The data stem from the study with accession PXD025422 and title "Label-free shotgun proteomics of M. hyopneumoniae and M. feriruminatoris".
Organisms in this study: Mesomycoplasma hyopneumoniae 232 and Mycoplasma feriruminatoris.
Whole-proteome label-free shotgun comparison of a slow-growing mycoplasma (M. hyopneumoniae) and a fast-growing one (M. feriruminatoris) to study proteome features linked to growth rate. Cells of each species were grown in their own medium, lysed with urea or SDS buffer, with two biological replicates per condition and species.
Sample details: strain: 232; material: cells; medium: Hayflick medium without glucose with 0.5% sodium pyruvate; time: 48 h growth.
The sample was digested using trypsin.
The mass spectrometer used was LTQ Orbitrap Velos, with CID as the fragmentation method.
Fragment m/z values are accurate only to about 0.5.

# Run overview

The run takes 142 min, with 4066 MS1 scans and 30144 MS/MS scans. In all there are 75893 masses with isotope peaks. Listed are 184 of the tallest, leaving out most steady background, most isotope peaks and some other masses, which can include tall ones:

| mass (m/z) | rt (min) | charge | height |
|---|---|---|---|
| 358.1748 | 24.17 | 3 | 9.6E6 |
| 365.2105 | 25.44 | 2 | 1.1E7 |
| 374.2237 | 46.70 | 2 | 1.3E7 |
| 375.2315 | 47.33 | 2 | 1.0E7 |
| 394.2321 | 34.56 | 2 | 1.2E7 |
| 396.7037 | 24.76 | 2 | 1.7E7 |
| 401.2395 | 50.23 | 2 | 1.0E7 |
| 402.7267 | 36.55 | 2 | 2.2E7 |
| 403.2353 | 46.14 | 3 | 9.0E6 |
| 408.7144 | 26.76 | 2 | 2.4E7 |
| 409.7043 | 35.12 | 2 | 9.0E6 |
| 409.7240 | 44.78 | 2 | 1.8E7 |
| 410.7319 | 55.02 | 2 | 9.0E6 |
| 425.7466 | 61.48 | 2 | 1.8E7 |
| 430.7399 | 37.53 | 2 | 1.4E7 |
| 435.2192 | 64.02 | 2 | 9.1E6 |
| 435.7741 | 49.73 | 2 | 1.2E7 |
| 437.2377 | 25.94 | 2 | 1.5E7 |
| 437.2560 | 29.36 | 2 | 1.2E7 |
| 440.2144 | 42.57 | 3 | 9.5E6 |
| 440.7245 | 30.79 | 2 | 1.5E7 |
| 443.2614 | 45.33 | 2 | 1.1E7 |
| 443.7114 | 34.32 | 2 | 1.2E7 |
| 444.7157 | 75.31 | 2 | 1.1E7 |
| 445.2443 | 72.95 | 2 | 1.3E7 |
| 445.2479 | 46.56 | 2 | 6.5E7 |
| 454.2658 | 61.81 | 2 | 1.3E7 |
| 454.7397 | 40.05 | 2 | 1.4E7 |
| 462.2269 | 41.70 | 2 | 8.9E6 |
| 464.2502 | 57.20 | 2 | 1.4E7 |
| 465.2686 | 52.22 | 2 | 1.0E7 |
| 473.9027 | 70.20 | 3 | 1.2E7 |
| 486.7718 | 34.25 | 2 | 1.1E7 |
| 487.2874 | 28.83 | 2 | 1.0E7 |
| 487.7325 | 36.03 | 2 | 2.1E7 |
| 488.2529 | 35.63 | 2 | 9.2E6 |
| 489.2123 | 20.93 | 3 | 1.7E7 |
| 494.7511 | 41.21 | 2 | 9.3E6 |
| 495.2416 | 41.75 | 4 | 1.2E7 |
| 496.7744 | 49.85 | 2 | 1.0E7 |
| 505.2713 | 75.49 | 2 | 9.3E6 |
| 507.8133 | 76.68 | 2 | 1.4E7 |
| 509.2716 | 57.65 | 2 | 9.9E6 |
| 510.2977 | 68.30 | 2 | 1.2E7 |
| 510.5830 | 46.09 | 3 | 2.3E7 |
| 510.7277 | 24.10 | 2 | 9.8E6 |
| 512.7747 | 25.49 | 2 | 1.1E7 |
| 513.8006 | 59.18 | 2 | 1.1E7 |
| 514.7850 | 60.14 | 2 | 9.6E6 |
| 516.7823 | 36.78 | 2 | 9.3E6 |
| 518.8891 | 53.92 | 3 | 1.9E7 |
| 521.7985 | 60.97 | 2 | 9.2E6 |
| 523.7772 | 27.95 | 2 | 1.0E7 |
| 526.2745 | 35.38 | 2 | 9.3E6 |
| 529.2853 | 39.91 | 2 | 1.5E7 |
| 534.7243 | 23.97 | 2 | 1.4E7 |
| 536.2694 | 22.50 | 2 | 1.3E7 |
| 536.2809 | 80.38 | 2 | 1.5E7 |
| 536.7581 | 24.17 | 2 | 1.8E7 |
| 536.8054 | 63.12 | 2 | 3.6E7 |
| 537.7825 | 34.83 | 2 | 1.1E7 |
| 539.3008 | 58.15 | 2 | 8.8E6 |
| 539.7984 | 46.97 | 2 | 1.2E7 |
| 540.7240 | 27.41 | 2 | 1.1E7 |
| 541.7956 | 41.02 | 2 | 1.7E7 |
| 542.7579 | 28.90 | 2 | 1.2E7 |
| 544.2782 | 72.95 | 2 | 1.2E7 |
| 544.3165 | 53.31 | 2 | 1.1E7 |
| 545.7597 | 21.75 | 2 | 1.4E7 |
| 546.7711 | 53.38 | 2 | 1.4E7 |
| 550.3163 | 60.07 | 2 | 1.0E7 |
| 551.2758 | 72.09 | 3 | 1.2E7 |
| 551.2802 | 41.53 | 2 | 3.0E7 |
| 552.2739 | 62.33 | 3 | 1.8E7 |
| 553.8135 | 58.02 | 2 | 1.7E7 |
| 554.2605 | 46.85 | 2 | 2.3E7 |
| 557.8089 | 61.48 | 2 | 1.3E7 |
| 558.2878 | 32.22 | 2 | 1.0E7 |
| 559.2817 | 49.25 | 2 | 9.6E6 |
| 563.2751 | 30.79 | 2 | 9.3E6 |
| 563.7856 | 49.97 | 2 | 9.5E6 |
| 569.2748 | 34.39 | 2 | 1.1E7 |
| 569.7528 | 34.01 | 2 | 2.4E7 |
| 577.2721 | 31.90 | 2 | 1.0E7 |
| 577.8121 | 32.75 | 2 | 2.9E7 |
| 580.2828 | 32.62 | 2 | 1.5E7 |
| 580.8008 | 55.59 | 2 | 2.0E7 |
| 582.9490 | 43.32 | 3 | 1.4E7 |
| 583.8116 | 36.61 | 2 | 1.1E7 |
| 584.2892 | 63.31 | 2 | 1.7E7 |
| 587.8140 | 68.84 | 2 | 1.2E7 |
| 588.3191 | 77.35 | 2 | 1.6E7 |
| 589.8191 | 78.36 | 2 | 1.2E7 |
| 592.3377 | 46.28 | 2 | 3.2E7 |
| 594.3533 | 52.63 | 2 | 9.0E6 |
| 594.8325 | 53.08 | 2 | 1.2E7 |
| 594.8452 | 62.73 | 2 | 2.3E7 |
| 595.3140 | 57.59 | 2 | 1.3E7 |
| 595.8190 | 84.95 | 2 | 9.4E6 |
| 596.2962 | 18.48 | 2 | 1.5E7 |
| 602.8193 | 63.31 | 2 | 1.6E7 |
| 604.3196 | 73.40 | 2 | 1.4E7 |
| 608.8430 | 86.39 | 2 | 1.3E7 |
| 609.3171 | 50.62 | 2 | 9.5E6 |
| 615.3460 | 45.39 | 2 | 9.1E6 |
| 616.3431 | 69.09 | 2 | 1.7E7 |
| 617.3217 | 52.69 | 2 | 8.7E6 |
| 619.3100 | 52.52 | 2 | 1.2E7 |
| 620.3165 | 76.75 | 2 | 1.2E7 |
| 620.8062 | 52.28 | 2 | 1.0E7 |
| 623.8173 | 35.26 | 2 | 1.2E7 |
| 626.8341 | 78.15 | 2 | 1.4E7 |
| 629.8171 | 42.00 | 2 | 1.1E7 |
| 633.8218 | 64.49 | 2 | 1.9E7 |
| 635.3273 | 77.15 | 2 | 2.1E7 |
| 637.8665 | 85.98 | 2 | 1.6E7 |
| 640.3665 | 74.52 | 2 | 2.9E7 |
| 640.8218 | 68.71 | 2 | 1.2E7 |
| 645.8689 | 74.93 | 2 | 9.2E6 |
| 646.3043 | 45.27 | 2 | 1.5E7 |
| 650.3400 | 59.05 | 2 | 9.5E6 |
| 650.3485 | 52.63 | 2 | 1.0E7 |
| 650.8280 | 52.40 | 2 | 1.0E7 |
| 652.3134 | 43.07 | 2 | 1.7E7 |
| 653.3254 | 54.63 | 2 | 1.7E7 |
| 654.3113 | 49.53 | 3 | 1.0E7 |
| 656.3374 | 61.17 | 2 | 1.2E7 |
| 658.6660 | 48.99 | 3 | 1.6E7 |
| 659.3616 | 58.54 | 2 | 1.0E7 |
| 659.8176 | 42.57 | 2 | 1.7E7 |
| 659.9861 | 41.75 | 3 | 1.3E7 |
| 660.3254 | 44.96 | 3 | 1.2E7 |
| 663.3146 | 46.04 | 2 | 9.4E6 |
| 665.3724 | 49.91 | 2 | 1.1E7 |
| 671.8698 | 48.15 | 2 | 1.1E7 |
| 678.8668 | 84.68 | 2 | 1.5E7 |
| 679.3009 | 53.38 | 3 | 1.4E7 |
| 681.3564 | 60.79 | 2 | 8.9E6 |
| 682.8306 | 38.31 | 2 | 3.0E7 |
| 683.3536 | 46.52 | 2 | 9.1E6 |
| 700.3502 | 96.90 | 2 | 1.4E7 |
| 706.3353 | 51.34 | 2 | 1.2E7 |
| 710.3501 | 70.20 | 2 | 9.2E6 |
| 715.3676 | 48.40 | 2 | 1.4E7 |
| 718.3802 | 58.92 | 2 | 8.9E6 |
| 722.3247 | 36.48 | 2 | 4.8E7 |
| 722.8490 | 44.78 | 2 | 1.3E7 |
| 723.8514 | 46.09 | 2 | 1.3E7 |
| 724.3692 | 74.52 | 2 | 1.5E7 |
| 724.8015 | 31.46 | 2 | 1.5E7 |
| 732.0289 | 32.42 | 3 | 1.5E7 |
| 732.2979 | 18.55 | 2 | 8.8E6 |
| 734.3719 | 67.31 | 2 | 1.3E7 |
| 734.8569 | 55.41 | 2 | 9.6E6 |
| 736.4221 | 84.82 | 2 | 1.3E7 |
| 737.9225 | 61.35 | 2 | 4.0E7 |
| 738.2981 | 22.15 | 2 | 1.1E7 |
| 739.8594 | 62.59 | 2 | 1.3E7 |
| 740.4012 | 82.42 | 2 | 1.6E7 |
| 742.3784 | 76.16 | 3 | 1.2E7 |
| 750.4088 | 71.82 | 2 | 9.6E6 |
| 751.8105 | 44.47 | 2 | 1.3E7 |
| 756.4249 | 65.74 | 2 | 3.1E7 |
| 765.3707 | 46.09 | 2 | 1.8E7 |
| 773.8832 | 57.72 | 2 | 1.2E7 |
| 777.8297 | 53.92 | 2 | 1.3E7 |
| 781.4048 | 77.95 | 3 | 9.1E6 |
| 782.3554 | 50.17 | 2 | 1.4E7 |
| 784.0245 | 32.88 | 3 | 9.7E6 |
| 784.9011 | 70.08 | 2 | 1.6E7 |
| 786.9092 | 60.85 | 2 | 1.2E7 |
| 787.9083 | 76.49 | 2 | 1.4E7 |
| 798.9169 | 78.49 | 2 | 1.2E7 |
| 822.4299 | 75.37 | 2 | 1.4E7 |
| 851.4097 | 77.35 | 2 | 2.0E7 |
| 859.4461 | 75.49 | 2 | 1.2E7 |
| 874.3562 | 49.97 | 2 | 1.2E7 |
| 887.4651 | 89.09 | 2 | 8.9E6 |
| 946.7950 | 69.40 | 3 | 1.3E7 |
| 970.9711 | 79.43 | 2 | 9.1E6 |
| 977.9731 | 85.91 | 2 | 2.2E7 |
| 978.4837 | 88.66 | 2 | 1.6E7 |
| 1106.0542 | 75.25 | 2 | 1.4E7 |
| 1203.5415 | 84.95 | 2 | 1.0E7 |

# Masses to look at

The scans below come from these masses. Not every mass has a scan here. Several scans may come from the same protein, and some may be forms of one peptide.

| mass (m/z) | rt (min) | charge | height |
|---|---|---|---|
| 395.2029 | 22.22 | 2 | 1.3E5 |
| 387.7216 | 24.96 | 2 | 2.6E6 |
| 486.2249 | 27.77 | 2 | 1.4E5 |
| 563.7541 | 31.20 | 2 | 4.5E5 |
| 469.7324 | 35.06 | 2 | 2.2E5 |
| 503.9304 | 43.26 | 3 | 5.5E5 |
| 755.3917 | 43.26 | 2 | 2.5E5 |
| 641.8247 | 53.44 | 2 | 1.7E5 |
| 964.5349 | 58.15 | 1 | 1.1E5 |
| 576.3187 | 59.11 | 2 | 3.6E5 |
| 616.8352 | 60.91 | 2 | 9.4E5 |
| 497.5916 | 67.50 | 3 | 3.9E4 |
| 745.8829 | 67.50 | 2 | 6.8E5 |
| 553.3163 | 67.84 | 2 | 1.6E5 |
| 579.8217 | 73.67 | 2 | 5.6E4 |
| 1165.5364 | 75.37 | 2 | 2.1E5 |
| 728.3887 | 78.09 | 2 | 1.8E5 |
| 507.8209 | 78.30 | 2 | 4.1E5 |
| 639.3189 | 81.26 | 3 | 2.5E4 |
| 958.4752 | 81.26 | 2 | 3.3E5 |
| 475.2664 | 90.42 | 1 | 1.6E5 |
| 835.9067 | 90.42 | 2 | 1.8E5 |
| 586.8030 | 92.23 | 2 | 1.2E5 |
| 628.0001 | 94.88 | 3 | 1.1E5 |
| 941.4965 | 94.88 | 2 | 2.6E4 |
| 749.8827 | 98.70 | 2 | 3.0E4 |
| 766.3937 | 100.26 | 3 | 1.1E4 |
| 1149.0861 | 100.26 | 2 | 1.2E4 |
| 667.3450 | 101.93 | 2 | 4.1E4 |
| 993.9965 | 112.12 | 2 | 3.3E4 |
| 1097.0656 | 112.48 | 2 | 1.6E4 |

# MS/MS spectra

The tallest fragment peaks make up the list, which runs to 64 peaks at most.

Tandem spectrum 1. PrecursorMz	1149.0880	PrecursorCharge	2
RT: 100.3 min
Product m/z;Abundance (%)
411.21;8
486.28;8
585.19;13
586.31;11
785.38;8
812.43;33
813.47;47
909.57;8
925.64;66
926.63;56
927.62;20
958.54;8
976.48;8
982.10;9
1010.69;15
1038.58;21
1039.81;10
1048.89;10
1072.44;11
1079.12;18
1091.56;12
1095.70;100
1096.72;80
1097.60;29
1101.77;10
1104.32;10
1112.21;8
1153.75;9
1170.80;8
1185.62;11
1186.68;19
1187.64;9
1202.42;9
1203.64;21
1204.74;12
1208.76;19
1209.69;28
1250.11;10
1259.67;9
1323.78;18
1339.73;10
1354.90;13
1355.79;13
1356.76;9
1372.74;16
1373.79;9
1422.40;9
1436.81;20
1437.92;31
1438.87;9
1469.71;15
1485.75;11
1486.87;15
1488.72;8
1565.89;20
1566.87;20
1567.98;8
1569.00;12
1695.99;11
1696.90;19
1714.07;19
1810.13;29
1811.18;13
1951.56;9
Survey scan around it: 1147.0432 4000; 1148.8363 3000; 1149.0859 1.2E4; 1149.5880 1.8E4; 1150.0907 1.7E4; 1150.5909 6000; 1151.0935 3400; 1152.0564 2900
Assignments:
411.21 y3 +TYK
812.43 y7
925.64 y8 +I
1038.58 y9 +I
1095.70 y10 +G
1208.76 y11 +L
1436.81 y13 +NN
1565.89 y14 +E
1259.67 b11
1372.74 b12 +I
1485.75 b13 +I
958.54 b8-NH3
1072.44 b9-NH3
1185.62 b10-NH3
1695.99 b15-NH3
1096.72 y10 M+1
1373.79 b12 M+1
1566.87 y14 M+1
Best match: FDLINEENNLGIINLSSTYK
How sure: probable

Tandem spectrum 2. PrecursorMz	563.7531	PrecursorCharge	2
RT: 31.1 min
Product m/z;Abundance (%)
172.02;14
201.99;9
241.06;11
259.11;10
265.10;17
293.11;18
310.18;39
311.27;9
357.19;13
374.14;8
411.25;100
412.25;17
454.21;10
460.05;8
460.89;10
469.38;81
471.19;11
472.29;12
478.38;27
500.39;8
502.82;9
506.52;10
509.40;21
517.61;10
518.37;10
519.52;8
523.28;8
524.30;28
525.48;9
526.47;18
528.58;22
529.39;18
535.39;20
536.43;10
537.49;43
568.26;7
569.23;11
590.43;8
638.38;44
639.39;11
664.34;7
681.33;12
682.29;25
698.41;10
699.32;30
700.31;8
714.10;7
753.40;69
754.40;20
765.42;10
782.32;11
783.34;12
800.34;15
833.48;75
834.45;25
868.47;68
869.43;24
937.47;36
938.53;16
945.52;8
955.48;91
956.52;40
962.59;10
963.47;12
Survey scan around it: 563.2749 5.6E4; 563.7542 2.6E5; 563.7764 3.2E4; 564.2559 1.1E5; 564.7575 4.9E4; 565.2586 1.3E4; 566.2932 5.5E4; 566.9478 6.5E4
Assignments:
310.18 y2 +YK
411.25 y3 +T
524.30 y4 +L
638.38 y5 +N
753.40 y6 +D
868.47 y7 +D
955.48 y8 +S
478.38 y8++
535.39 y9++ +N
172.02 b2 +GN
259.11 b3 +S
374.14 b4 +D
241.06 b3-H2O
357.19 b4-NH3
471.19 b5-H2O
699.32 b7-NH3
800.34 b8-NH3
963.47 b9-NH3
412.25 y3 M+1
525.48 y4 M+1
639.39 y5 M+1
700.31 b7-NH3 M+1
754.40 y6 M+1
869.43 y7 M+1
956.52 y8 M+1
Best match: GNSDDNLTYK
How sure: secure

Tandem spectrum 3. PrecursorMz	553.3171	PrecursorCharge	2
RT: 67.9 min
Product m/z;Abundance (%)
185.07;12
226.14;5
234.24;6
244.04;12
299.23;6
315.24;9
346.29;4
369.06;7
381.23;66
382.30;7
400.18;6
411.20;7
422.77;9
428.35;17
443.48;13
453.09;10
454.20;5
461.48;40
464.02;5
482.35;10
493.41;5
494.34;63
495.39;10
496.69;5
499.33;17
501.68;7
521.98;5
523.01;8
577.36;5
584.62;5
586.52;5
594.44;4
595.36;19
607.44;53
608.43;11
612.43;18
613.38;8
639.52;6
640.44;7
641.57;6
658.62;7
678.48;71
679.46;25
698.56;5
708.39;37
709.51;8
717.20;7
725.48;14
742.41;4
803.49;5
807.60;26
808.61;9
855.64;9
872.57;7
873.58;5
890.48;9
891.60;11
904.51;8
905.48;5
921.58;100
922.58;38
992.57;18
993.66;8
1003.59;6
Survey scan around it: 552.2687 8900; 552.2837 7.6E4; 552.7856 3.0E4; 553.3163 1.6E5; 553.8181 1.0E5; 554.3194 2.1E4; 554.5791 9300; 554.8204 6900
Assignments:
234.24 y2 +SK
381.23 y3 +F
494.34 y4 +I
607.44 y5 +L
678.48 y6 +A
807.60 y7 +E
921.58 y8 +N
461.48 y8++
992.57 y9 +A
185.07 b2 +LA
299.23 b3 +N
428.35 b4 +E
499.33 b5 +A
612.43 b6 +L
725.48 b7 +I
872.57 b8 +F
904.51 y8-NH3
411.20 b4-NH3
482.35 b5-NH3
594.44 b6-H2O
595.36 b6-NH3
400.18 a4
382.30 y3 M+1
495.39 y4 M+1
608.43 y5 M+1
613.38 b6 M+1
679.46 y6 M+1
808.61 y7 M+1
873.58 b8 M+1
905.48 y8-NH3 M+1
922.58 y8 M+1
993.66 y9 M+1
Best match: LANEALIFSK
How sure: secure

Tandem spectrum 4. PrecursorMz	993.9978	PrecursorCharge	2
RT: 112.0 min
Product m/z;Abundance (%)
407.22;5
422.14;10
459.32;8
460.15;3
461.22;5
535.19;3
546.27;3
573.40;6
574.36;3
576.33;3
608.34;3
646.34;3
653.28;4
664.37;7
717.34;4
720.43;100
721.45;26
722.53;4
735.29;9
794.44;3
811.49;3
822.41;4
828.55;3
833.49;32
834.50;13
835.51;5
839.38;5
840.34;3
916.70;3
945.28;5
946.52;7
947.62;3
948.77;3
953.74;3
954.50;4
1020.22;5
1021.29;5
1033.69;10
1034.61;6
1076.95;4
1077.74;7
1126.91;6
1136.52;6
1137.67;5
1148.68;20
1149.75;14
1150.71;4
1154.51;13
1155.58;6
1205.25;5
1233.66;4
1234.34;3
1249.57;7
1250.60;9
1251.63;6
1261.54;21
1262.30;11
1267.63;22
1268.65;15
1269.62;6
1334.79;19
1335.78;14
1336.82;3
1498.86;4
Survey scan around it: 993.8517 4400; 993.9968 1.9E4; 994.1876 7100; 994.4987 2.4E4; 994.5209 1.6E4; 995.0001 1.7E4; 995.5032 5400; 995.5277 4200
Assignments:
407.22 y3 +FIK
720.43 y6 +PSE
833.49 y7 +L
946.52 y8 +L
1033.69 y9 +S
1148.68 y10 +D
1334.79 y11 +W
653.28 b5
839.38 b6 +W
954.50 b7 +D
1154.51 b9 +SL
1267.63 b10 +L
822.41 b6-NH3
1136.52 b9-H2O
1249.57 b10-H2O
1250.60 b10-NH3
811.49 a6
721.45 y6 M+1
834.50 y7 M+1
840.34 b6 M+1
947.62 y8 M+1
1034.61 y9 M+1
1137.67 b9-H2O M+1
1149.75 y10 M+1
1155.58 b9 M+1
1251.63 b10-NH3 M+1
1268.65 b10 M+1
1335.78 y11 M+1
Best match: FVNEYWDSLLPSEFIK
How sure: probable

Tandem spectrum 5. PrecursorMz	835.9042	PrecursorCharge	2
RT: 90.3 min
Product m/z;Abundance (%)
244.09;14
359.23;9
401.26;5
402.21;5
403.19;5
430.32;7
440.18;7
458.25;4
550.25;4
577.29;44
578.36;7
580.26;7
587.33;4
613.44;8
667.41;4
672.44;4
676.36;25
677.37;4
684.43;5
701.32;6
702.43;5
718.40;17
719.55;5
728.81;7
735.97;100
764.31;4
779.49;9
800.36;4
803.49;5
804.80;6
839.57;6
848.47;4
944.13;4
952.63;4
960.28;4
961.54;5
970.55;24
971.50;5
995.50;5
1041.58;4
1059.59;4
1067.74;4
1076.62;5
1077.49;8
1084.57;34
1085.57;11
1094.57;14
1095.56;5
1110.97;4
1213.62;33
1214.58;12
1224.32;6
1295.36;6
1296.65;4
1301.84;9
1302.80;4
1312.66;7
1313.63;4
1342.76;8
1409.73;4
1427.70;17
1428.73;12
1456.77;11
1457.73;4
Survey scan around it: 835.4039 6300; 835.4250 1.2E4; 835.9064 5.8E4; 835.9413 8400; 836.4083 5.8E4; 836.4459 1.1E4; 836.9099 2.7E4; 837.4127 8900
Assignments:
244.09 y2 +PK
359.23 y3 +D
577.29 y5 +FA
676.36 y6 +V
970.55 y8 +FF
1084.57 y9 +N
1213.62 y10 +E
1342.76 y11 +E
1456.77 y12 +N
779.49 y13++ +T
458.25 b4
587.33 b5 +E
701.32 b6 +N
848.47 b7 +F
995.50 b8 +F
1094.57 b9 +V
1312.66 b11 +FA
1427.70 b12 +D
952.63 y8-H2O
440.18 b4-H2O
684.43 b6-NH3
1076.62 b9-H2O
1077.49 b9-NH3
1409.73 b12-H2O
578.36 y5 M+1
677.37 y6 M+1
971.50 y8 M+1
1085.57 y9 M+1
1095.56 b9 M+1
1214.58 y10 M+1
1313.63 b11 M+1
1428.73 b12 M+1
1457.73 y12 M+1
Best match: ITNEENFFVFADPK
How sure: secure

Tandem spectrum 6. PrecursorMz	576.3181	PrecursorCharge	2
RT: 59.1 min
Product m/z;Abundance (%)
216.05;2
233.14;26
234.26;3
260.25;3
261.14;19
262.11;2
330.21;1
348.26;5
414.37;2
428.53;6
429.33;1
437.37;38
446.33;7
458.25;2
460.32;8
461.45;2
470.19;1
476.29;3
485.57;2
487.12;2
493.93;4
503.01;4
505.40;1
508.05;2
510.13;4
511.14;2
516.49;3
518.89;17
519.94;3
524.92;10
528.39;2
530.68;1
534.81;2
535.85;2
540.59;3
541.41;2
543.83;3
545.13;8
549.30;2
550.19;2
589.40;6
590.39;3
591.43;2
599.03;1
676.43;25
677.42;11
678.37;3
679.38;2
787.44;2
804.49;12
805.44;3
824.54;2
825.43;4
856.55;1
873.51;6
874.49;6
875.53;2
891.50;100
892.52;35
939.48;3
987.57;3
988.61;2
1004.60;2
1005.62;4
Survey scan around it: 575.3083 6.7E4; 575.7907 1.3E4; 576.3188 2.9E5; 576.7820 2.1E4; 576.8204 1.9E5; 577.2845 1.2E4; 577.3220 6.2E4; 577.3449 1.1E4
Assignments:
260.25 y2 +IK
460.32 y4 +SI
589.40 y5 +E
676.43 y6 +S
804.49 y7 +Q
891.50 y8 +S
446.33 y8++
1004.60 y9 +L
503.01 y9++
261.14 b2 +FL
348.26 b3 +S
476.29 b4 +Q
1005.62 b9
787.44 y7-NH3
873.51 y8-H2O
437.37 y8-H2O++
458.25 b4-H2O
233.14 a2
461.45 y4 M+1
677.42 y6 M+1
805.44 y7 M+1
Best match: FLSQSESIIK
How sure: secure

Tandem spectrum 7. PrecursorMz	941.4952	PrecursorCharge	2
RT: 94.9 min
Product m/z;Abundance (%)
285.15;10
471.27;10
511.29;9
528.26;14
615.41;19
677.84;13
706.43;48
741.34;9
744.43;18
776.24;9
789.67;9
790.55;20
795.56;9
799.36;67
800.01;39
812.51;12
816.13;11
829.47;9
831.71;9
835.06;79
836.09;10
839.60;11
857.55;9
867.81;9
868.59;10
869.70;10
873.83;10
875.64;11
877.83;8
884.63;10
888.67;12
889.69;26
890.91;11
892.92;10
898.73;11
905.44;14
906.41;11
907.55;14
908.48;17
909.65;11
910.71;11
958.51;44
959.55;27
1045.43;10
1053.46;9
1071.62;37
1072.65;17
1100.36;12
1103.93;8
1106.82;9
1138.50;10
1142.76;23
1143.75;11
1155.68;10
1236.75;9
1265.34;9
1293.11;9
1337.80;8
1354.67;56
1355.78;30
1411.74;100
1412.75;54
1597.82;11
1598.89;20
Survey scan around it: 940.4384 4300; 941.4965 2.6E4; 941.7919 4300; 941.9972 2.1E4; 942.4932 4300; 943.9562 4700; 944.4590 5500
Assignments:
615.41 y5
744.43 y6 +E
857.55 y7 +L
958.51 y8 +T
1071.62 y9 +I
1142.76 y10 +A
1354.67 y12 +PD
677.84 y12++
1411.74 y13 +G
706.43 y13++
1597.82 y14 +W
799.36 y14++
835.06 y15++ +A
884.63 y16++ +V
285.15 b3 +NVA
471.27 b4 +W
528.26 b5 +G
1138.50 b11
868.59 b16++
511.29 b5-NH3
959.55 y8 M+1
1072.65 y9 M+1
1143.75 y10 M+1
1355.78 y12 M+1
1412.75 y13 M+1
Best match: NVAWGPDAITLEHFALK
How sure: secure

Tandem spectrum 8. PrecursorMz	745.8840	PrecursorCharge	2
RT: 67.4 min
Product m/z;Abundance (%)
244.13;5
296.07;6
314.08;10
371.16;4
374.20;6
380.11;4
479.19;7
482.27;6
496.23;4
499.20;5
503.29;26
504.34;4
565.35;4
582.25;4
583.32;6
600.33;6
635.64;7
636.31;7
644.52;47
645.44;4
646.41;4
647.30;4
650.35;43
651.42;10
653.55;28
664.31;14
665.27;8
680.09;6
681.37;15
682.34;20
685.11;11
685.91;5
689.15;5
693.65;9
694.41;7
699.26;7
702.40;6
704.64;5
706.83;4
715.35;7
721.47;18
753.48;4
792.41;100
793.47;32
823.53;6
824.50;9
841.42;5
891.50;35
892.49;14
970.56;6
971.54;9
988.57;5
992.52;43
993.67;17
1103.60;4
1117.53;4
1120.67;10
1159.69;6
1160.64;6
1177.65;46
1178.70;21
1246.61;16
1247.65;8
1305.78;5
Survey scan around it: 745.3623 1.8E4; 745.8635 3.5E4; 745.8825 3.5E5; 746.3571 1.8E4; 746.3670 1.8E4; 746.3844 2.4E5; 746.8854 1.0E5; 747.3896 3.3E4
Assignments:
374.20 y3 +NLK
503.29 y4 +E
650.35 y5 +F
721.47 y6 +A
792.41 y7 +A
891.50 y8 +V
992.52 y9 +T
1120.67 y10 +Q
1177.65 y11 +G
1305.78 y12 +Q
653.55 y12++
314.08 b3 +NAQ
371.16 b4 +G
499.20 b5 +Q
600.33 b6 +T
699.26 b7 +V
841.42 b9 +AA
988.57 b10 +F
1117.53 b11 +E
1103.60 y10-NH3
1159.69 y11-H2O
644.52 y12-H2O++
296.07 b3-H2O
482.27 b5-NH3
582.25 b6-H2O
583.32 b6-NH3
681.37 b7-H2O
682.34 b7-NH3
753.48 b8-NH3
823.53 b9-H2O
824.50 b9-NH3
970.56 b10-H2O
971.54 b10-NH3
504.34 y4 M+1
651.42 y5 M+1
793.47 y7 M+1
892.49 y8 M+1
993.67 y9 M+1
1178.70 y11 M+1
Best match: NAQGQTVAAFENLK
How sure: secure

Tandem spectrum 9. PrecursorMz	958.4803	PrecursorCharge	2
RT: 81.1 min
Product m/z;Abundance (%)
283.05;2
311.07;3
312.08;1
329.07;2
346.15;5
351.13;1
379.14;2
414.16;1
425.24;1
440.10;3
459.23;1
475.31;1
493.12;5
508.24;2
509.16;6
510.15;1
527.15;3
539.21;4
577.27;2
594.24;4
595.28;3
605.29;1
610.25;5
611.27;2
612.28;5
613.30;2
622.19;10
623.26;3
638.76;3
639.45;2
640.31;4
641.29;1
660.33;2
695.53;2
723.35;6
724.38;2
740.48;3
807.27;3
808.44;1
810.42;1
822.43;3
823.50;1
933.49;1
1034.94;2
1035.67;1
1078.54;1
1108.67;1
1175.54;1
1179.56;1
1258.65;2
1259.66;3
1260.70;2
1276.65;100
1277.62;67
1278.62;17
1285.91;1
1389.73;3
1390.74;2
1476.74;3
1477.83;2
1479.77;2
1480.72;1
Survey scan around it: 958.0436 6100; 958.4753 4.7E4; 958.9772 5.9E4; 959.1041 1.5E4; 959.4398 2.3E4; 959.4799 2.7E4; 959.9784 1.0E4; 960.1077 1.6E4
Assignments:
539.21 y4
610.25 y5 +A
723.35 y6 +L
822.43 y7 +V
1276.65 y11
638.76 y11++
1389.73 y12 +I
695.53 y12++
1476.74 y13 +S
311.07 b2 +YF
440.10 b3 +E
527.15 b4 +S
640.31 b5 +I
1258.65 y11-H2O
1259.66 y11-NH3
509.16 b4-H2O
622.19 b5-H2O
612.28 a5
510.15 b4-H2O M+1
611.27 y5 M+1
641.29 b5 M+1
724.38 y6 M+1
823.50 y7 M+1
1260.70 y11-NH3 M+1
1277.62 y11 M+1
1390.74 y12 M+1
1477.83 y13 M+1
Best match: YFESIPTQQVLANYDK
How sure: secure

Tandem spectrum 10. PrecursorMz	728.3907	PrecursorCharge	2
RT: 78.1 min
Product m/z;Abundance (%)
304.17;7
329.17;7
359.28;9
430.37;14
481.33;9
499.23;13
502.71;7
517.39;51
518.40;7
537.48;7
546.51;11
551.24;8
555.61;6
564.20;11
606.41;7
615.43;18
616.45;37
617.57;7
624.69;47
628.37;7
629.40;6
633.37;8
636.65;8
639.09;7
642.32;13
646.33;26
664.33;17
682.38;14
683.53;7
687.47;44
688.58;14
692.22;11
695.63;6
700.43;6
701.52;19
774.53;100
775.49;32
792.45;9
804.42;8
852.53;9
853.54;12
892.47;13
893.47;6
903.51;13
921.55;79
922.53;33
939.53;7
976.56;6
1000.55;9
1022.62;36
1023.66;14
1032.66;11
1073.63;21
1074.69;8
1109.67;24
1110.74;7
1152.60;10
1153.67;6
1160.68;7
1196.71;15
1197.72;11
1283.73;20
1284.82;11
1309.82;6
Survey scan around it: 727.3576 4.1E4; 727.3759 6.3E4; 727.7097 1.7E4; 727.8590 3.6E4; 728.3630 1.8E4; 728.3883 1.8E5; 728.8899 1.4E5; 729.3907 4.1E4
Assignments:
359.28 y3 +LVK
430.37 y4 +A
517.39 y5 +S
616.45 y6 +V
687.47 y7 +A
774.53 y8 +S
921.55 y9 +F
1022.62 y10 +T
1109.67 y11 +S
555.61 y11++
1196.71 y12 +S
1283.73 y13 +S
642.32 y13++
682.38 b7
939.53 b10 +SAV
1309.82 b14
903.51 y9-H2O
546.51 y11-H2O++
633.37 y13-H2O++
329.17 b4-H2O
664.33 b7-H2O
518.40 y5 M+1
617.57 y6 M+1
683.53 b7 M+1
688.58 y7 M+1
775.49 y8 M+1
922.53 y9 M+1
1023.66 y10 M+1
1110.74 y11 M+1
1197.72 y12 M+1
1284.82 y13 M+1
Best match: TASSSTFSAVSALVK
How sure: secure

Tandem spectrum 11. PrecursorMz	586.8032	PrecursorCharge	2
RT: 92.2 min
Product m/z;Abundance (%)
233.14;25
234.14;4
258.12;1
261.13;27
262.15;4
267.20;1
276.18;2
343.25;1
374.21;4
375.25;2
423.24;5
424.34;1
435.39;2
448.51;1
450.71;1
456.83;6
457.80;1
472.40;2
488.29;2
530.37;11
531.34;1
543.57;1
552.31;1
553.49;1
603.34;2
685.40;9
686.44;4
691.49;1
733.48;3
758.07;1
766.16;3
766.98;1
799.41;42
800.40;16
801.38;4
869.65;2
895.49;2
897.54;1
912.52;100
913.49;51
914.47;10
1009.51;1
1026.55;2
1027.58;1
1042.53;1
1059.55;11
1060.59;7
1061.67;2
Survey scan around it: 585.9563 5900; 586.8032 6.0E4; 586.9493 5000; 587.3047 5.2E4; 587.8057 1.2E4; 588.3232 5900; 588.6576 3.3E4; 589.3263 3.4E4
Assignments:
276.18 y2 +EK
423.24 y3 +F
685.40 y5 +DF
799.41 y6 +N
912.52 y7 +I
456.83 y7++
1059.55 y8 +F
530.37 y8++
261.13 b2 +IF
374.21 b3 +I
488.29 b4 +N
603.34 b5 +D
1026.55 b8 +FFE
895.49 y7-NH3
733.48 b6-NH3
233.14 a2
424.34 y3 M+1
686.44 y5 M+1
800.40 y6 M+1
913.49 y7 M+1
1060.59 y8 M+1
Best match: IFINDFFEK
How sure: secure

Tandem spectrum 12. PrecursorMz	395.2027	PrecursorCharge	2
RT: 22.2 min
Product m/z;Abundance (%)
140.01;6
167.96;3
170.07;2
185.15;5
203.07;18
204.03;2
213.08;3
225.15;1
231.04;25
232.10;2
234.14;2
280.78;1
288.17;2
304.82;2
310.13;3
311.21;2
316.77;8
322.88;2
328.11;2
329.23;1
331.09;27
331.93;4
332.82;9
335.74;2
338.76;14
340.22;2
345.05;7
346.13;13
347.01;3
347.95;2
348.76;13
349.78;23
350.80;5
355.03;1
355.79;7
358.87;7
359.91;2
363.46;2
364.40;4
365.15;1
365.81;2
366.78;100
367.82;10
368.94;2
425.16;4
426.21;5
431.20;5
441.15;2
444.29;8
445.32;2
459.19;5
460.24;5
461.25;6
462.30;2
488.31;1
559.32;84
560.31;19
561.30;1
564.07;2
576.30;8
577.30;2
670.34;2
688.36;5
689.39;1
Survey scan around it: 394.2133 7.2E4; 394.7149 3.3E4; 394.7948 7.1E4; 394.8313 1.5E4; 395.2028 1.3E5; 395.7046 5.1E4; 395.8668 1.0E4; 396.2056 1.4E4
Assignments:
234.14 y2 +SK
331.09 y3 +P
444.29 y4 +I
559.32 y5 +D
688.36 y6 +E
231.04 b2 +TE
346.13 b3 +D
459.19 b4 +I
426.21 y4-H2O
213.08 b2-H2O
328.11 b3-H2O
441.15 b4-H2O
203.07 a2
431.20 a4
445.32 y4 M+1
560.31 y5 M+1
689.39 y6 M+1
Best match: TEDIPSK
How sure: probable

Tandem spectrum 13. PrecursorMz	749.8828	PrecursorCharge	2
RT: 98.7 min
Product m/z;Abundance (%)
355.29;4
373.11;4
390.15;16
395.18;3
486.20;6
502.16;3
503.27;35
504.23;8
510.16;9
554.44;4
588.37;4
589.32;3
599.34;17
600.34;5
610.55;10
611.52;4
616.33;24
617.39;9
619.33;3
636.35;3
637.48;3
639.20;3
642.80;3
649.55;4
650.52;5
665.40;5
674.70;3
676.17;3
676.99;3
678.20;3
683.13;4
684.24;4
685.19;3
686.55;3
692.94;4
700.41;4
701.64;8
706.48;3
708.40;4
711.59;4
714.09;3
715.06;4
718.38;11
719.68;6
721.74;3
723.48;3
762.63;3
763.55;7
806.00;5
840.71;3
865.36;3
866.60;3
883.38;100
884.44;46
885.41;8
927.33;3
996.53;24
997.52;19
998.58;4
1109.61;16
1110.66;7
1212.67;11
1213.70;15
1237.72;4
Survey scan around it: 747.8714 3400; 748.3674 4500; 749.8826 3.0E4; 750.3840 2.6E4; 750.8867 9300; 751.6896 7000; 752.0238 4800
Assignments:
395.18 y3 +FTK
510.16 y4 +D
639.20 y5 +E
883.38 y7 +FP
996.53 y8 +I
1109.61 y9 +L
1237.72 y10 +Q
619.33 y10++
692.94 y11++ +F
390.15 b3 +NFQ
503.27 b4 +L
616.33 b5 +I
763.55 b6 +F
718.38 y6-H2O
865.36 y7-H2O
610.55 y10-H2O++
373.11 b3-NH3
486.20 b4-NH3
599.34 b5-NH3
588.37 a5
504.23 b4 M+1
600.34 b5-NH3 M+1
617.39 b5 M+1
884.44 y7 M+1
997.52 y8 M+1
1110.66 y9 M+1
Best match: NFQLIFPEDFTK
How sure: secure

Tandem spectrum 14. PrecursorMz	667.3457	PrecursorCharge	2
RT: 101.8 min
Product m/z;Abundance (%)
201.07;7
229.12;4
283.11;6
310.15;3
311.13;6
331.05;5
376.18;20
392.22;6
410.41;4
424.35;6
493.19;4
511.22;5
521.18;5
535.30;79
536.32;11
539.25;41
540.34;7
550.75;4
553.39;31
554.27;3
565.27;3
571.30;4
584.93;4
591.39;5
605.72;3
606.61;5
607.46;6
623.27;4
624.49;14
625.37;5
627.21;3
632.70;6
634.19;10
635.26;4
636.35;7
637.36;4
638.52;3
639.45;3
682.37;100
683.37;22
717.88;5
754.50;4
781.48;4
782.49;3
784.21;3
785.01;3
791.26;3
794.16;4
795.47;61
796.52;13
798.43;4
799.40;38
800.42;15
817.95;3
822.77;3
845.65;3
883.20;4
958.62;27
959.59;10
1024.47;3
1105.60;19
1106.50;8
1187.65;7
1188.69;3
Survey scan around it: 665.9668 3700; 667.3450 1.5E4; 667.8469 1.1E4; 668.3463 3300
Assignments:
310.15 y2 +YK
535.30 y4 +PQ
682.37 y5 +F
795.47 y6 +L
958.62 y7 +Y
1105.60 y8 +F
553.39 y8++
229.12 b2 +DI
376.18 b3 +F
539.25 b4 +Y
799.40 b6 +LF
1024.47 b8 +PQ
1187.65 b9 +Y
521.18 b4-H2O
634.19 b5-H2O
781.48 b6-H2O
201.07 a2
511.22 a4
536.32 y4 M+1
540.34 b4 M+1
635.26 b5-H2O M+1
683.37 y5 M+1
782.49 b6-H2O M+1
796.52 y6 M+1
800.42 b6 M+1
959.59 y7 M+1
1106.50 y8 M+1
1188.69 b9 M+1
Best match: DIFYLFPQYK
How sure: secure

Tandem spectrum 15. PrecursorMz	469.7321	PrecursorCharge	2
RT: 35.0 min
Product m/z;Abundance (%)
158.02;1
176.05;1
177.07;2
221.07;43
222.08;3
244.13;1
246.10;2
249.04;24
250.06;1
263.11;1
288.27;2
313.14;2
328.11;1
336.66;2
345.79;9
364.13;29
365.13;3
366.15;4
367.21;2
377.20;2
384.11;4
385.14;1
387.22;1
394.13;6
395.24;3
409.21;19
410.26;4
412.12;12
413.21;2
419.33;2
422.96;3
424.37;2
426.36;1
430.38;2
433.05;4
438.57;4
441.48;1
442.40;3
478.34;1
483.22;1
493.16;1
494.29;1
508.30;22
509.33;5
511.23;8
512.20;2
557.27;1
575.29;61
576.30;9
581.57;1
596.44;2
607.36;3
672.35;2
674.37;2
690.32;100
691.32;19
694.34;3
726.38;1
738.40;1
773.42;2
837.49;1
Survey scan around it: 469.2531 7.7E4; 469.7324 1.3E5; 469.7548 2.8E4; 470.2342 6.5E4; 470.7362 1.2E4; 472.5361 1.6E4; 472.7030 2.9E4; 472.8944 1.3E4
Assignments:
575.29 y5
690.32 y6 +D
345.79 y6++
419.33 y7++ +F
249.04 b2 +TF
364.13 b3 +D
672.35 y6-H2O
221.07 a2
365.13 b3 M+1
576.30 y5 M+1
691.32 y6 M+1
Best match: TFDPTTTR
How sure: probable

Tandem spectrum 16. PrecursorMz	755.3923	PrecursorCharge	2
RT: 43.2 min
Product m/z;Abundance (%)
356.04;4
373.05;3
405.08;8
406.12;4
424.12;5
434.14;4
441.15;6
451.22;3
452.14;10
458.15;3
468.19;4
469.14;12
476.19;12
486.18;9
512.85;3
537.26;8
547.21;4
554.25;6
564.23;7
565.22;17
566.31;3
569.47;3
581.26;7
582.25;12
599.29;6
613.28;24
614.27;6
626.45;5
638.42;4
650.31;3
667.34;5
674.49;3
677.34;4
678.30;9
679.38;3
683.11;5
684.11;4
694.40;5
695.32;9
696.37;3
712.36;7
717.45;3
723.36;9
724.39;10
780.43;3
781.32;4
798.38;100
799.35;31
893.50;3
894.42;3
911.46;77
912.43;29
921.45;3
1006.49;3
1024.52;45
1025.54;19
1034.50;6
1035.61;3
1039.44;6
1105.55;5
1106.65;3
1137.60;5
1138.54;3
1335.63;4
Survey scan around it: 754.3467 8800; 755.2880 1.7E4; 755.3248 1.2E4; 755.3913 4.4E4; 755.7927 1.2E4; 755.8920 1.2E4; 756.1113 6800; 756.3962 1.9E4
Assignments:
405.08 y3 +TER
476.19 y4 +A
613.28 y5 +H
798.38 y7 +GQ
911.46 y8 +L
1024.52 y9 +L
512.85 y9++
1137.60 y10 +L
626.45 y11++ +N
373.05 b4
486.18 b5 +L
599.29 b6 +L
712.36 b7 +L
1034.50 b10 +GQH
1105.55 b11 +A
1335.63 b13 +TE
723.36 y6-H2O
724.39 y6-NH3
780.43 y7-H2O
781.32 y7-NH3
893.50 y8-H2O
894.42 y8-NH3
356.04 b4-NH3
468.19 b5-H2O
469.14 b5-NH3
581.26 b6-H2O
582.25 b6-NH3
694.40 b7-H2O
695.32 b7-NH3
614.27 y5 M+1
696.37 b7-NH3 M+1
799.35 y7 M+1
912.43 y8 M+1
1025.54 y9 M+1
1035.61 b10 M+1
1106.65 b11 M+1
1138.54 y10 M+1
Best match: SGNNLLLGQHATER
How sure: secure

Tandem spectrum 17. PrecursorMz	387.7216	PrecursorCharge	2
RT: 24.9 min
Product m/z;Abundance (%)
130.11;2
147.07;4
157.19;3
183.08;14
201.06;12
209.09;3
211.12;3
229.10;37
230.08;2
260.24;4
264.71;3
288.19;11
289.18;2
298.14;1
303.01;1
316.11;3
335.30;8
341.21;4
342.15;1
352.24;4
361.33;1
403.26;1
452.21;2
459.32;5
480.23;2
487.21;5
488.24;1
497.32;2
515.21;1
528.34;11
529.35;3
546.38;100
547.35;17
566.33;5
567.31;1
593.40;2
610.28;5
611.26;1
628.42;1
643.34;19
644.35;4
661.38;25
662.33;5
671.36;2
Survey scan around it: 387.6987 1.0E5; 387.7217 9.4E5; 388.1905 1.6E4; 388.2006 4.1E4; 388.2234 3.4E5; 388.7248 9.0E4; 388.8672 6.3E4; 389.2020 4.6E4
Assignments:
147.07 y1 +K
260.24 y2 +I
459.32 y4 +AQ
546.38 y5 +S
661.38 y6 +D
229.10 b2 +LD
316.11 b3 +S
528.34 y5-H2O
643.34 y6-H2O
211.12 b2-H2O
610.28 b6-H2O
201.06 a2
288.19 a3
547.35 y5 M+1
662.33 y6 M+1
Best match: LDSAQIK
How sure: uncertain
Alternatives: IDSAQLK, uncertain
These differ only by I and L, which have the same mass.

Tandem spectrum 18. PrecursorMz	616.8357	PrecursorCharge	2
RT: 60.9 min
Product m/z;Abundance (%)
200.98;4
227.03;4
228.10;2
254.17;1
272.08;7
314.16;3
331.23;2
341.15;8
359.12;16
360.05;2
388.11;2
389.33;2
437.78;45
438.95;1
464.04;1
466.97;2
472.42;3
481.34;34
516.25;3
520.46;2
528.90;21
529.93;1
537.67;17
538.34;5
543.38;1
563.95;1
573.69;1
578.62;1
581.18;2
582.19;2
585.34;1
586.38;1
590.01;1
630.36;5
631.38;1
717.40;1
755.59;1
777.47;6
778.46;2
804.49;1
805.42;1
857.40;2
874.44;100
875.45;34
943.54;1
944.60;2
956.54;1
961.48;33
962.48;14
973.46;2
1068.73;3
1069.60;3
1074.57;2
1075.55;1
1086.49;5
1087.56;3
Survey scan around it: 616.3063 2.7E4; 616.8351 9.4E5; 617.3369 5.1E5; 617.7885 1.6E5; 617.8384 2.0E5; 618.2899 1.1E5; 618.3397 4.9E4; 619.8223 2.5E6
Assignments:
388.11 y3 +QIK
516.25 y4 +Q
630.36 y5 +N
777.47 y6 +F
874.44 y7 +P
437.78 y7++
961.48 y8 +S
481.34 y8++
537.67 y9++ +L
272.08 b3 +SAL
359.12 b4 +S
1086.49 b10
528.90 y9-H2O++
341.15 b4-H2O
360.05 b4 M+1
631.38 y5 M+1
778.46 y6 M+1
875.45 y7 M+1
962.48 y8 M+1
1087.56 b10 M+1
Best match: SALSPFNQQIK
How sure: secure

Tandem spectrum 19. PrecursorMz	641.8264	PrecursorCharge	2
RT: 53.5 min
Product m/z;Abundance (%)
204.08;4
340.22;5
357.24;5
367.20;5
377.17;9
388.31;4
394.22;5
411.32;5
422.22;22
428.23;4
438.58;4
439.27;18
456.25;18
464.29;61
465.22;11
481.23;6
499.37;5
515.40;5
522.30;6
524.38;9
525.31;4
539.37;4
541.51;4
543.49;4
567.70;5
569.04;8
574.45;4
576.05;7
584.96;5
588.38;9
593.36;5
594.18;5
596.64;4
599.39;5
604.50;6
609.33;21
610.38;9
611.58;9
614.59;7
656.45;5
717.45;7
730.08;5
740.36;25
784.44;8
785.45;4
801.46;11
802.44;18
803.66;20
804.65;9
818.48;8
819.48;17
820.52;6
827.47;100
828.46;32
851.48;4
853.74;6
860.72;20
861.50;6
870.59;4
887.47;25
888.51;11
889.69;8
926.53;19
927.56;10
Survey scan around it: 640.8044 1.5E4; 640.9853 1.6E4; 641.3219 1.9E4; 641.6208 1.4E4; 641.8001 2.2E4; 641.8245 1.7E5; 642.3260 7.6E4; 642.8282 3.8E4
Assignments:
204.08 y2 +GK
367.20 y3 +Y
464.29 y4 +P
740.36 y6 +IY
827.47 y7 +S
926.53 y8 +V
357.24 b4
456.25 b5 +V
656.45 b7 +SI
819.48 b8 +Y
609.33 y5-H2O
340.22 b4-NH3
439.27 b5-NH3
801.46 b8-H2O
802.44 b8-NH3
428.23 a5
465.22 y4 M+1
610.38 y5-H2O M+1
820.52 b8 M+1
828.46 y7 M+1
927.56 y8 M+1
Best match: GGNQVSIYPYGK
How sure: secure

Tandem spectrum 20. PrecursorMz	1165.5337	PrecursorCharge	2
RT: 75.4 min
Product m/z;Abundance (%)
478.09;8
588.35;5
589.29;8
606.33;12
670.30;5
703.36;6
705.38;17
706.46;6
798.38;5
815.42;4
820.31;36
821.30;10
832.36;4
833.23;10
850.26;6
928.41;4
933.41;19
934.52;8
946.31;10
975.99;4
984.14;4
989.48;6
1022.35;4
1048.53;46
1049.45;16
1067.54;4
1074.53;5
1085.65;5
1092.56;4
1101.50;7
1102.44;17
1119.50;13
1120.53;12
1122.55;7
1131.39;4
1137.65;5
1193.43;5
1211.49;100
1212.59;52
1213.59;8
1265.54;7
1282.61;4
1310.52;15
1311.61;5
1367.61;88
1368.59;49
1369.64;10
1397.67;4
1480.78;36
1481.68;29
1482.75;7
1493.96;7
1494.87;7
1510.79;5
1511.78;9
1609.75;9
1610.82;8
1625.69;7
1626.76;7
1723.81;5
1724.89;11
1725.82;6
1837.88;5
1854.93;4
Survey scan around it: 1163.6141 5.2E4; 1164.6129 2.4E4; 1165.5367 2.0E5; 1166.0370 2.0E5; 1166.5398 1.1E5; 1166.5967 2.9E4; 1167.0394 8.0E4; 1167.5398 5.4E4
Assignments:
478.09 y4
606.33 y5 +Q
705.38 y6 +V
820.31 y7 +D
933.41 y8 +I
1048.53 y9 +D
1211.49 y10 +Y
1310.52 y11 +V
1367.61 y12 +G
1480.78 y13 +L
1609.75 y14 +E
1723.81 y15 +N
1837.88 y16 +N
984.14 y17++ +E
850.26 b7
1119.50 b10 +LGV
1282.61 b11 +Y
1397.67 b12 +D
1510.79 b13 +I
1625.69 b14 +D
1724.89 b15 +V
588.35 y5-H2O
1193.43 y10-H2O
703.36 b6-H2O
832.36 b7-H2O
833.23 b7-NH3
946.31 b8-NH3
1101.50 b10-H2O
1102.44 b10-NH3
1265.54 b11-NH3
706.46 y6 M+1
821.30 y7 M+1
934.52 y8 M+1
1049.45 y9 M+1
1212.59 y10 M+1
1311.61 y11 M+1
1368.59 y12 M+1
1481.68 y13 M+1
1610.82 y14 M+1
1626.76 b14 M+1
1725.82 b15 M+1
Best match: IYSENNELGVYDIDVQSDEK
How sure: secure

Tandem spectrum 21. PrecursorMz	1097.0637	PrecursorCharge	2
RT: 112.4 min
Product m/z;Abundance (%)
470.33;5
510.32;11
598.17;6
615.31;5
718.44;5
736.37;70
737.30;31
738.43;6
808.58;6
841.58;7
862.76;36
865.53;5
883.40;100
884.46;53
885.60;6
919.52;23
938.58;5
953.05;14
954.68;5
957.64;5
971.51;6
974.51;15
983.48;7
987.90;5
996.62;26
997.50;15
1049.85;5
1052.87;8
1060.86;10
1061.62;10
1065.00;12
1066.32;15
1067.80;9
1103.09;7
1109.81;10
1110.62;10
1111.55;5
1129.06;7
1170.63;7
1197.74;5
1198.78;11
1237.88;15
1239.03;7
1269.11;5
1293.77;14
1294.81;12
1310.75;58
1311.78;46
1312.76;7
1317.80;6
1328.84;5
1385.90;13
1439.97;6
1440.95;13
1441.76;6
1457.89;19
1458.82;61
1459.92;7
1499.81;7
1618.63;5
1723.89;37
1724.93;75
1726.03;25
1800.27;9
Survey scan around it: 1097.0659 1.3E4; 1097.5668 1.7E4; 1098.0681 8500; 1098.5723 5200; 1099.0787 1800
Against scan 13, the neutral mass is about 694.36 Da heavier. Recurring here: scan 13's y4, y7, y8, y9 and y10. Shifted by that mass: that scan's b4 to 1197.74 (b10 here), b5 to 1310.75 (b11 here), b6 to 1457.89 (b12 here).
Assignments:
510.32 y4
736.37 y6 +PE
883.40 y7 +F
996.62 y8 +I
1109.81 y9 +L
1237.88 y10 +Q
1723.89 y14
862.76 y14++
470.33 b4
1197.74 b10
1310.75 b11 +I
1457.89 b12 +F
718.44 y6-H2O
865.53 y7-H2O
938.58 b8-H2O
1293.77 b11-NH3
1439.97 b12-H2O
1440.95 b12-NH3
737.30 y6 M+1
884.46 y7 M+1
997.50 y8 M+1
1239.03 y10 M+1
1294.81 b11-NH3 M+1
1311.78 b11 M+1
1441.76 b12-NH3 M+1
Best match: DIQLPQNFQLIFPEDFTK
How sure: probable

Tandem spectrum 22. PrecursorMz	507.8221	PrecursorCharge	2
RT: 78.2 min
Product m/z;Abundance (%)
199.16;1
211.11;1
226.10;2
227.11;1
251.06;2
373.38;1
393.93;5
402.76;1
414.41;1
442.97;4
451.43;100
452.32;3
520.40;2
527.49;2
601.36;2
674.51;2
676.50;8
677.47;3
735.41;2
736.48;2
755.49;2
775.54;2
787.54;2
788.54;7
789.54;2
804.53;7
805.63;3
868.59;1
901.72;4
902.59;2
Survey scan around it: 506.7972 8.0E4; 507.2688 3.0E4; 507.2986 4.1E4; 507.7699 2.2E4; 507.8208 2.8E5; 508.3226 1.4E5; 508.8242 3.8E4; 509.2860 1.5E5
Assignments:
676.50 y6
804.53 y7 +Q
901.72 y8 +P
451.43 y8++
755.49 b7
868.59 b8 +L
787.54 y7-NH3
677.47 y6 M+1
805.63 y7 M+1
902.59 y8 M+1
Best match: IPQGVFLLK
How sure: secure

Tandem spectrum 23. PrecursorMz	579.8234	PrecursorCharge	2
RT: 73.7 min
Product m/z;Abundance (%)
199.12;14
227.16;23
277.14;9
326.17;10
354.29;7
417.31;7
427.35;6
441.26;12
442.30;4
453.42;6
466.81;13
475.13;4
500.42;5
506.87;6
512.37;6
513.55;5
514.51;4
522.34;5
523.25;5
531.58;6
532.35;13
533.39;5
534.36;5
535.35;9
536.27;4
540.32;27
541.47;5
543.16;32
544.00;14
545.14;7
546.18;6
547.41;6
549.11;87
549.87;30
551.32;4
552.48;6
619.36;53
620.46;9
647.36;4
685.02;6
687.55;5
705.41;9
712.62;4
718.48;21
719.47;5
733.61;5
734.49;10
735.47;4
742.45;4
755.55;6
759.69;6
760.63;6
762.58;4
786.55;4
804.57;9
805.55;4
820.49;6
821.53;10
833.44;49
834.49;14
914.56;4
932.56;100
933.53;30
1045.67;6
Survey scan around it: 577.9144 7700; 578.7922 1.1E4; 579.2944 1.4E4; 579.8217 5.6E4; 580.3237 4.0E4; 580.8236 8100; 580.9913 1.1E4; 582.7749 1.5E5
Assignments:
417.31 y3 +LER
532.35 y4 +D
619.36 y5 +S
718.48 y6 +V
833.44 y7 +D
932.56 y8 +V
466.81 y8++
1045.67 y9 +L
227.16 b2 +IL
326.17 b3 +V
441.26 b4 +D
540.32 b5 +V
742.45 b7 +SD
914.56 y8-H2O
522.34 b5-H2O
199.12 a2
512.37 a5
442.30 b4 M+1
533.39 y4 M+1
541.47 b5 M+1
620.46 y5 M+1
719.47 y6 M+1
834.49 y7 M+1
933.53 y8 M+1
Best match: ILVDVSDLER
How sure: secure

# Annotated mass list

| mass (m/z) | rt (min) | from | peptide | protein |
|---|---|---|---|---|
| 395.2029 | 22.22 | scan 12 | TEDIPSK | mhp666 |
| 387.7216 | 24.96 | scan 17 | LDSAQIK (I or L uncertain) | mhp666 |
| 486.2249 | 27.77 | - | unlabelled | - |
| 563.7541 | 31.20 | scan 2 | GNSDDNLTYK | mhp165 |
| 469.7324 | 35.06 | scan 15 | TFDPTTTR | mhp666 |
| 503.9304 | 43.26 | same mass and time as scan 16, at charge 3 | SGNNLLLGQHATER | mhp165 |
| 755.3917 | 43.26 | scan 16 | SGNNLLLGQHATER | mhp165 |
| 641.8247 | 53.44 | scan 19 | GGNQVSIYPYGK | mhp666 |
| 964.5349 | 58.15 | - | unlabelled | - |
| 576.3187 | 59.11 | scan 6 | FLSQSESIIK | mhp666 |
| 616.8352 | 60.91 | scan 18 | SALSPFNQQIK | mhp165 |
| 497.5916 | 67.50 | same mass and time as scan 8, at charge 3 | NAQGQTVAAFENLK | mhp165 |
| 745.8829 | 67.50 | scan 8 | NAQGQTVAAFENLK | mhp165 |
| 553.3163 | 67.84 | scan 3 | LANEALIFSK | mhp666 |
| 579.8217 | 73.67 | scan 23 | ILVDVSDLER | mhp666 |
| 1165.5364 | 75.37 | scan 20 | IYSENNELGVYDIDVQSDEK | mhp165 |
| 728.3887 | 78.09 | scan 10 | TASSSTFSAVSALVK | mhp666 |
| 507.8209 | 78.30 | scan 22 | IPQGVFLLK | mhp165 |
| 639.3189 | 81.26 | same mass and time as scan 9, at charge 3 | YFESIPTQQVLANYDK | mhp165 |
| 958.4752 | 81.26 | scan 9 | YFESIPTQQVLANYDK | mhp165 |
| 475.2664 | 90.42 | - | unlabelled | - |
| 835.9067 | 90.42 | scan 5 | ITNEENFFVFADPK | mhp165 |
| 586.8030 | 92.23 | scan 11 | IFINDFFEK | mhp666 |
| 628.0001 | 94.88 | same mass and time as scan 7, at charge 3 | NVAWGPDAITLEHFALK | mhp165 |
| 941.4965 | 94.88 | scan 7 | NVAWGPDAITLEHFALK | mhp165 |
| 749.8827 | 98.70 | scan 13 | NFQLIFPEDFTK | mhp165 |
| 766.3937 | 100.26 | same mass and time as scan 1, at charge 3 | FDLINEENNLGIINLSSTYK | mhp666 |
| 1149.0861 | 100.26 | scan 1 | FDLINEENNLGIINLSSTYK | mhp666 |
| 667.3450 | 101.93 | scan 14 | DIFYLFPQYK | mhp666 |
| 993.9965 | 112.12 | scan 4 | FVNEYWDSLLPSEFIK | mhp165 |
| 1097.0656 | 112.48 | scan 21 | DIQLPQNFQLIFPEDFTK | mhp165 |

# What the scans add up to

- Scans 1, 3, 6, 10, 11, 12, 14, 15, 17, 19 and 23: 11 peptides of GGDEF domain-containing protein (mhp666, Q5ZZP1, Mesomycoplasma hyopneumoniae). These scans cover residues 74-93, 113-122, 124-130, 198-206, 275-284, 287-298, 378-395, 421-430, 507-513 and 515-529 of its 665 residues.
- Scans 2, 4, 5, 7, 8, 9, 13, 16, 18, 20, 21 and 22: 12 peptides of PDxFFG protein (mhp165, Q601N7, Mesomycoplasma hyopneumoniae). These scans cover residues 30-49, 64-77, 124-139, 147-163, 169-182, 209-218, 232-247, 291-304, 326-343, 352-362 and 368-376 of its 2047 residues.